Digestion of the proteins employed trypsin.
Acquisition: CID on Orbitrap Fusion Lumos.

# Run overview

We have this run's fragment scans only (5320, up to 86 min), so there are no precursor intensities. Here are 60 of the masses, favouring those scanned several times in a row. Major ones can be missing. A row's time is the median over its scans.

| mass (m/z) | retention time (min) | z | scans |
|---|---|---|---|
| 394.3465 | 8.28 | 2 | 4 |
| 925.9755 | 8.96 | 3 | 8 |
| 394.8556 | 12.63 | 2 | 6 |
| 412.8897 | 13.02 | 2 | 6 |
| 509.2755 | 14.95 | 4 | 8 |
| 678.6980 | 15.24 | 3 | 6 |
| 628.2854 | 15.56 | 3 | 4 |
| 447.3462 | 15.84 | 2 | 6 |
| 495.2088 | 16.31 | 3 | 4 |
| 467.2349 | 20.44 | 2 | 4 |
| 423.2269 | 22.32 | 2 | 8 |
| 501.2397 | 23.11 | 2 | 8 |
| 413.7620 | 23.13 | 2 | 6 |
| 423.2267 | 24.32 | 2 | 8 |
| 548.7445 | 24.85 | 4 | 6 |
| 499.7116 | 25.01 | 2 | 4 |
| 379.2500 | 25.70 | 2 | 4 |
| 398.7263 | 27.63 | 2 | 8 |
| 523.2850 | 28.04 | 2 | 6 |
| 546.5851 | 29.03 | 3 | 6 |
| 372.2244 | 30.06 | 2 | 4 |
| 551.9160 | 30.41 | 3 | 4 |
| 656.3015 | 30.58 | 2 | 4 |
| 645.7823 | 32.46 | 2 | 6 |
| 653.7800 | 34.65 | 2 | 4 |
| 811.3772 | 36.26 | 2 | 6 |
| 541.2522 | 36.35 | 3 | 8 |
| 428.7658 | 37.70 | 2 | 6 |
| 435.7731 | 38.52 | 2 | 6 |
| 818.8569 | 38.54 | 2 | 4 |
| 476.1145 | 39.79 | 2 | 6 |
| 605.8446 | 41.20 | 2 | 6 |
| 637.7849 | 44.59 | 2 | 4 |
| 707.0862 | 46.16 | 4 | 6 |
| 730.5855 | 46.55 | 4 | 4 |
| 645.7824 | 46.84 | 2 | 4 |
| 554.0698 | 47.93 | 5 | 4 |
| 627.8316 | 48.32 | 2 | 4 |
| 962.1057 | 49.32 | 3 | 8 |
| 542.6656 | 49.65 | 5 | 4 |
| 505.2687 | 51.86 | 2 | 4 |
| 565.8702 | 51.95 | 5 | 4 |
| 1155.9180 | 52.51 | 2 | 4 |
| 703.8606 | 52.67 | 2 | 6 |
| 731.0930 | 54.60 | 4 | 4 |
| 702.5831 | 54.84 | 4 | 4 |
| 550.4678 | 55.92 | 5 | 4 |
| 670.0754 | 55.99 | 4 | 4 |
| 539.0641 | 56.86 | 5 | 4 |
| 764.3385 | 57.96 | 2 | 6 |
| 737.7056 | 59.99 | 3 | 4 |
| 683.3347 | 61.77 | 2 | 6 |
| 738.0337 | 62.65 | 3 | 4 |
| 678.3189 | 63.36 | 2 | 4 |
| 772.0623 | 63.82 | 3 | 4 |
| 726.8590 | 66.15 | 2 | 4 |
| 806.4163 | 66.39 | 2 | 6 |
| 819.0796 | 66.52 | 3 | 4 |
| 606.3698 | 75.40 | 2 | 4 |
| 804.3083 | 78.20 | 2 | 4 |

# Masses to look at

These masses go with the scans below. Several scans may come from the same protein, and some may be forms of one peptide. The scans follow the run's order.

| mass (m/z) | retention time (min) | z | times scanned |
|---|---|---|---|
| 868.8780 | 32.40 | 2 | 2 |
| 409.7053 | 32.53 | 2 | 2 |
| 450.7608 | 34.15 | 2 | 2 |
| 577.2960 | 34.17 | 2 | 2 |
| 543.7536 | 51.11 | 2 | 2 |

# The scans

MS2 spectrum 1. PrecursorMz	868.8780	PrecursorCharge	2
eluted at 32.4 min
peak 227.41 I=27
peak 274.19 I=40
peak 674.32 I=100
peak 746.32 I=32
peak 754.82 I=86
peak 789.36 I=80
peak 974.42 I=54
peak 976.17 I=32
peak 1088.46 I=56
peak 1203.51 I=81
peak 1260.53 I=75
Likeliest peptide: VETFGDNQGN[+0.9840]GNNDVR
ID confidence: 0.90
Other candidates: VETFGDNQ[+0.9840]GNGNNDVR (0.05)
Peak annotations (first sequence): 274.19: y(2), 674.32: y(6), 746.32: y(14)-NH3++, 754.82: y(14)++, 789.36: y(7), 974.42: y(9), 1088.46: y(10), 1203.51: y(11), 1260.53: y(12)

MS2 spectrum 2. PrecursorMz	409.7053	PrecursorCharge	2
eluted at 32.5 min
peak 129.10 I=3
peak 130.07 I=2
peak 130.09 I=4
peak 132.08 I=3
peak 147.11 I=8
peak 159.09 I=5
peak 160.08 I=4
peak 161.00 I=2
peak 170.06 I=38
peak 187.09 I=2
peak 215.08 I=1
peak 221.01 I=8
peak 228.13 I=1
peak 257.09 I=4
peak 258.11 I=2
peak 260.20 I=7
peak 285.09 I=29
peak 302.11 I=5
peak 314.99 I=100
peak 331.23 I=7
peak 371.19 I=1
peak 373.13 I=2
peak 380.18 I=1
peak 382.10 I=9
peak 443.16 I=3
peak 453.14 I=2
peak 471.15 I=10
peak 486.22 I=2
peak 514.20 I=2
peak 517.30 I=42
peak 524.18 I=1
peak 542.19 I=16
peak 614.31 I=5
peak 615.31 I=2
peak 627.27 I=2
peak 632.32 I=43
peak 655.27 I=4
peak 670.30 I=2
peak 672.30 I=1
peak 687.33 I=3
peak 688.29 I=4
Likeliest peptide: WDDAAIK
ID confidence: 0.90
Other candidates: none in contention
Peak annotations: 129.10: y(1)-H2O, 130.09: y(1)-NH3, 147.11: y(1), 159.09: immonium W, 258.11: internal-DAA, 260.20: y(2), 302.11: b(2), 331.23: y(3), 373.13: internal-DDAA, 517.30: y(5), 614.31: y(6)-H2O, 632.32: y(6), 672.30: b(6)

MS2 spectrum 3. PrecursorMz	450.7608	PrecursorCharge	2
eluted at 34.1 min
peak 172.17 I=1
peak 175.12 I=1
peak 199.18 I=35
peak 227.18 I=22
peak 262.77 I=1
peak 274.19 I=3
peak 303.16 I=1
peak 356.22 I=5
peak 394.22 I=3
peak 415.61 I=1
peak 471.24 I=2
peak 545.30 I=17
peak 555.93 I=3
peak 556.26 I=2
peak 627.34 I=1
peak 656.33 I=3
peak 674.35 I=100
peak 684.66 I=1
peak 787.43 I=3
Likeliest peptide: IIEVVDGR
ID confidence: 0.95
Other candidates: none in contention
Peak annotations: 175.12: y(1), 199.18: a(2), 227.18: b(2), 356.22: b(3), 394.22: y(7)++, 545.30: y(5), 656.33: y(6)-H2O, 674.35: y(6), 787.43: y(7)

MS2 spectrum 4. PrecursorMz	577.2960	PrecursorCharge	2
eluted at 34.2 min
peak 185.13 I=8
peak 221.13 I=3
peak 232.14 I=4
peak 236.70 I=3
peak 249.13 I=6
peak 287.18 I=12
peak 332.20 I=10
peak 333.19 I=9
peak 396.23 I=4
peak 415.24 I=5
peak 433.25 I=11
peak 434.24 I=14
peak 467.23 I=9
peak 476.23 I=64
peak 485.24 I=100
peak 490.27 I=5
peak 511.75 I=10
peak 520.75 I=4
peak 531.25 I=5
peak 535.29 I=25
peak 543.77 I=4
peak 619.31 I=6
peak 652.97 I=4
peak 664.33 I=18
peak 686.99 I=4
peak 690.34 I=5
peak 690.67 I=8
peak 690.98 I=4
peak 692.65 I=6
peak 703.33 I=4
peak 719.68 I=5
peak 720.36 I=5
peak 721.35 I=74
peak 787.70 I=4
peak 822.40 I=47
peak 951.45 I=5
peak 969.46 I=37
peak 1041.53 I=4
Likeliest peptide: no reliable match

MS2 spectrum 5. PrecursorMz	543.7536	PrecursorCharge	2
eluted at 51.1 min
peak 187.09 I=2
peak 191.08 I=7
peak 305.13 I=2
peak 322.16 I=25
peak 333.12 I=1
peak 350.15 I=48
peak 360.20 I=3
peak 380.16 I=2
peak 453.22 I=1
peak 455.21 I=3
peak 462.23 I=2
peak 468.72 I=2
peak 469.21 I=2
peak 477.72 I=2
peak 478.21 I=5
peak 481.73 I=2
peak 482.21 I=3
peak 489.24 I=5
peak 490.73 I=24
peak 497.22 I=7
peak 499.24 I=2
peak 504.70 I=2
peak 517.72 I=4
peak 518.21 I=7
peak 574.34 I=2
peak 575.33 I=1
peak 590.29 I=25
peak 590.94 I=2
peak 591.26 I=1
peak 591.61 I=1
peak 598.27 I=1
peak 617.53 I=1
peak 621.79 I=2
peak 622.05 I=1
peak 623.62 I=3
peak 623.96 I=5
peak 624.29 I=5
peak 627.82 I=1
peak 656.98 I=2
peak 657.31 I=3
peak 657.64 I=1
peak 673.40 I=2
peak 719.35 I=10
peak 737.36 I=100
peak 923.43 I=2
Likeliest peptide: YWFTENAR
ID confidence: 0.90
Other candidates: none in contention
Peak annotations: 322.16: a(2), 350.15: b(2), 360.20: y(3), 453.22: y(7)-H2O++, 462.23: y(7)++, 489.24: y(4), 497.22: b(3), 590.29: y(5), 598.27: b(4), 719.35: y(6)-H2O, 737.36: y(6), 923.43: y(7)

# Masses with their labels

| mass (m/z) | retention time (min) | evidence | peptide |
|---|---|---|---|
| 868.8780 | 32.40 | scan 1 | VETFGDNQGN[+0.9840]GNNDVR (site uncertain) |
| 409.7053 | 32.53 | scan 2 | WDDAAIK |
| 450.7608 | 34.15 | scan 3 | IIEVVDGR |
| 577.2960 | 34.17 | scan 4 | unknown |
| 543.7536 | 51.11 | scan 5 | YWFTENAR |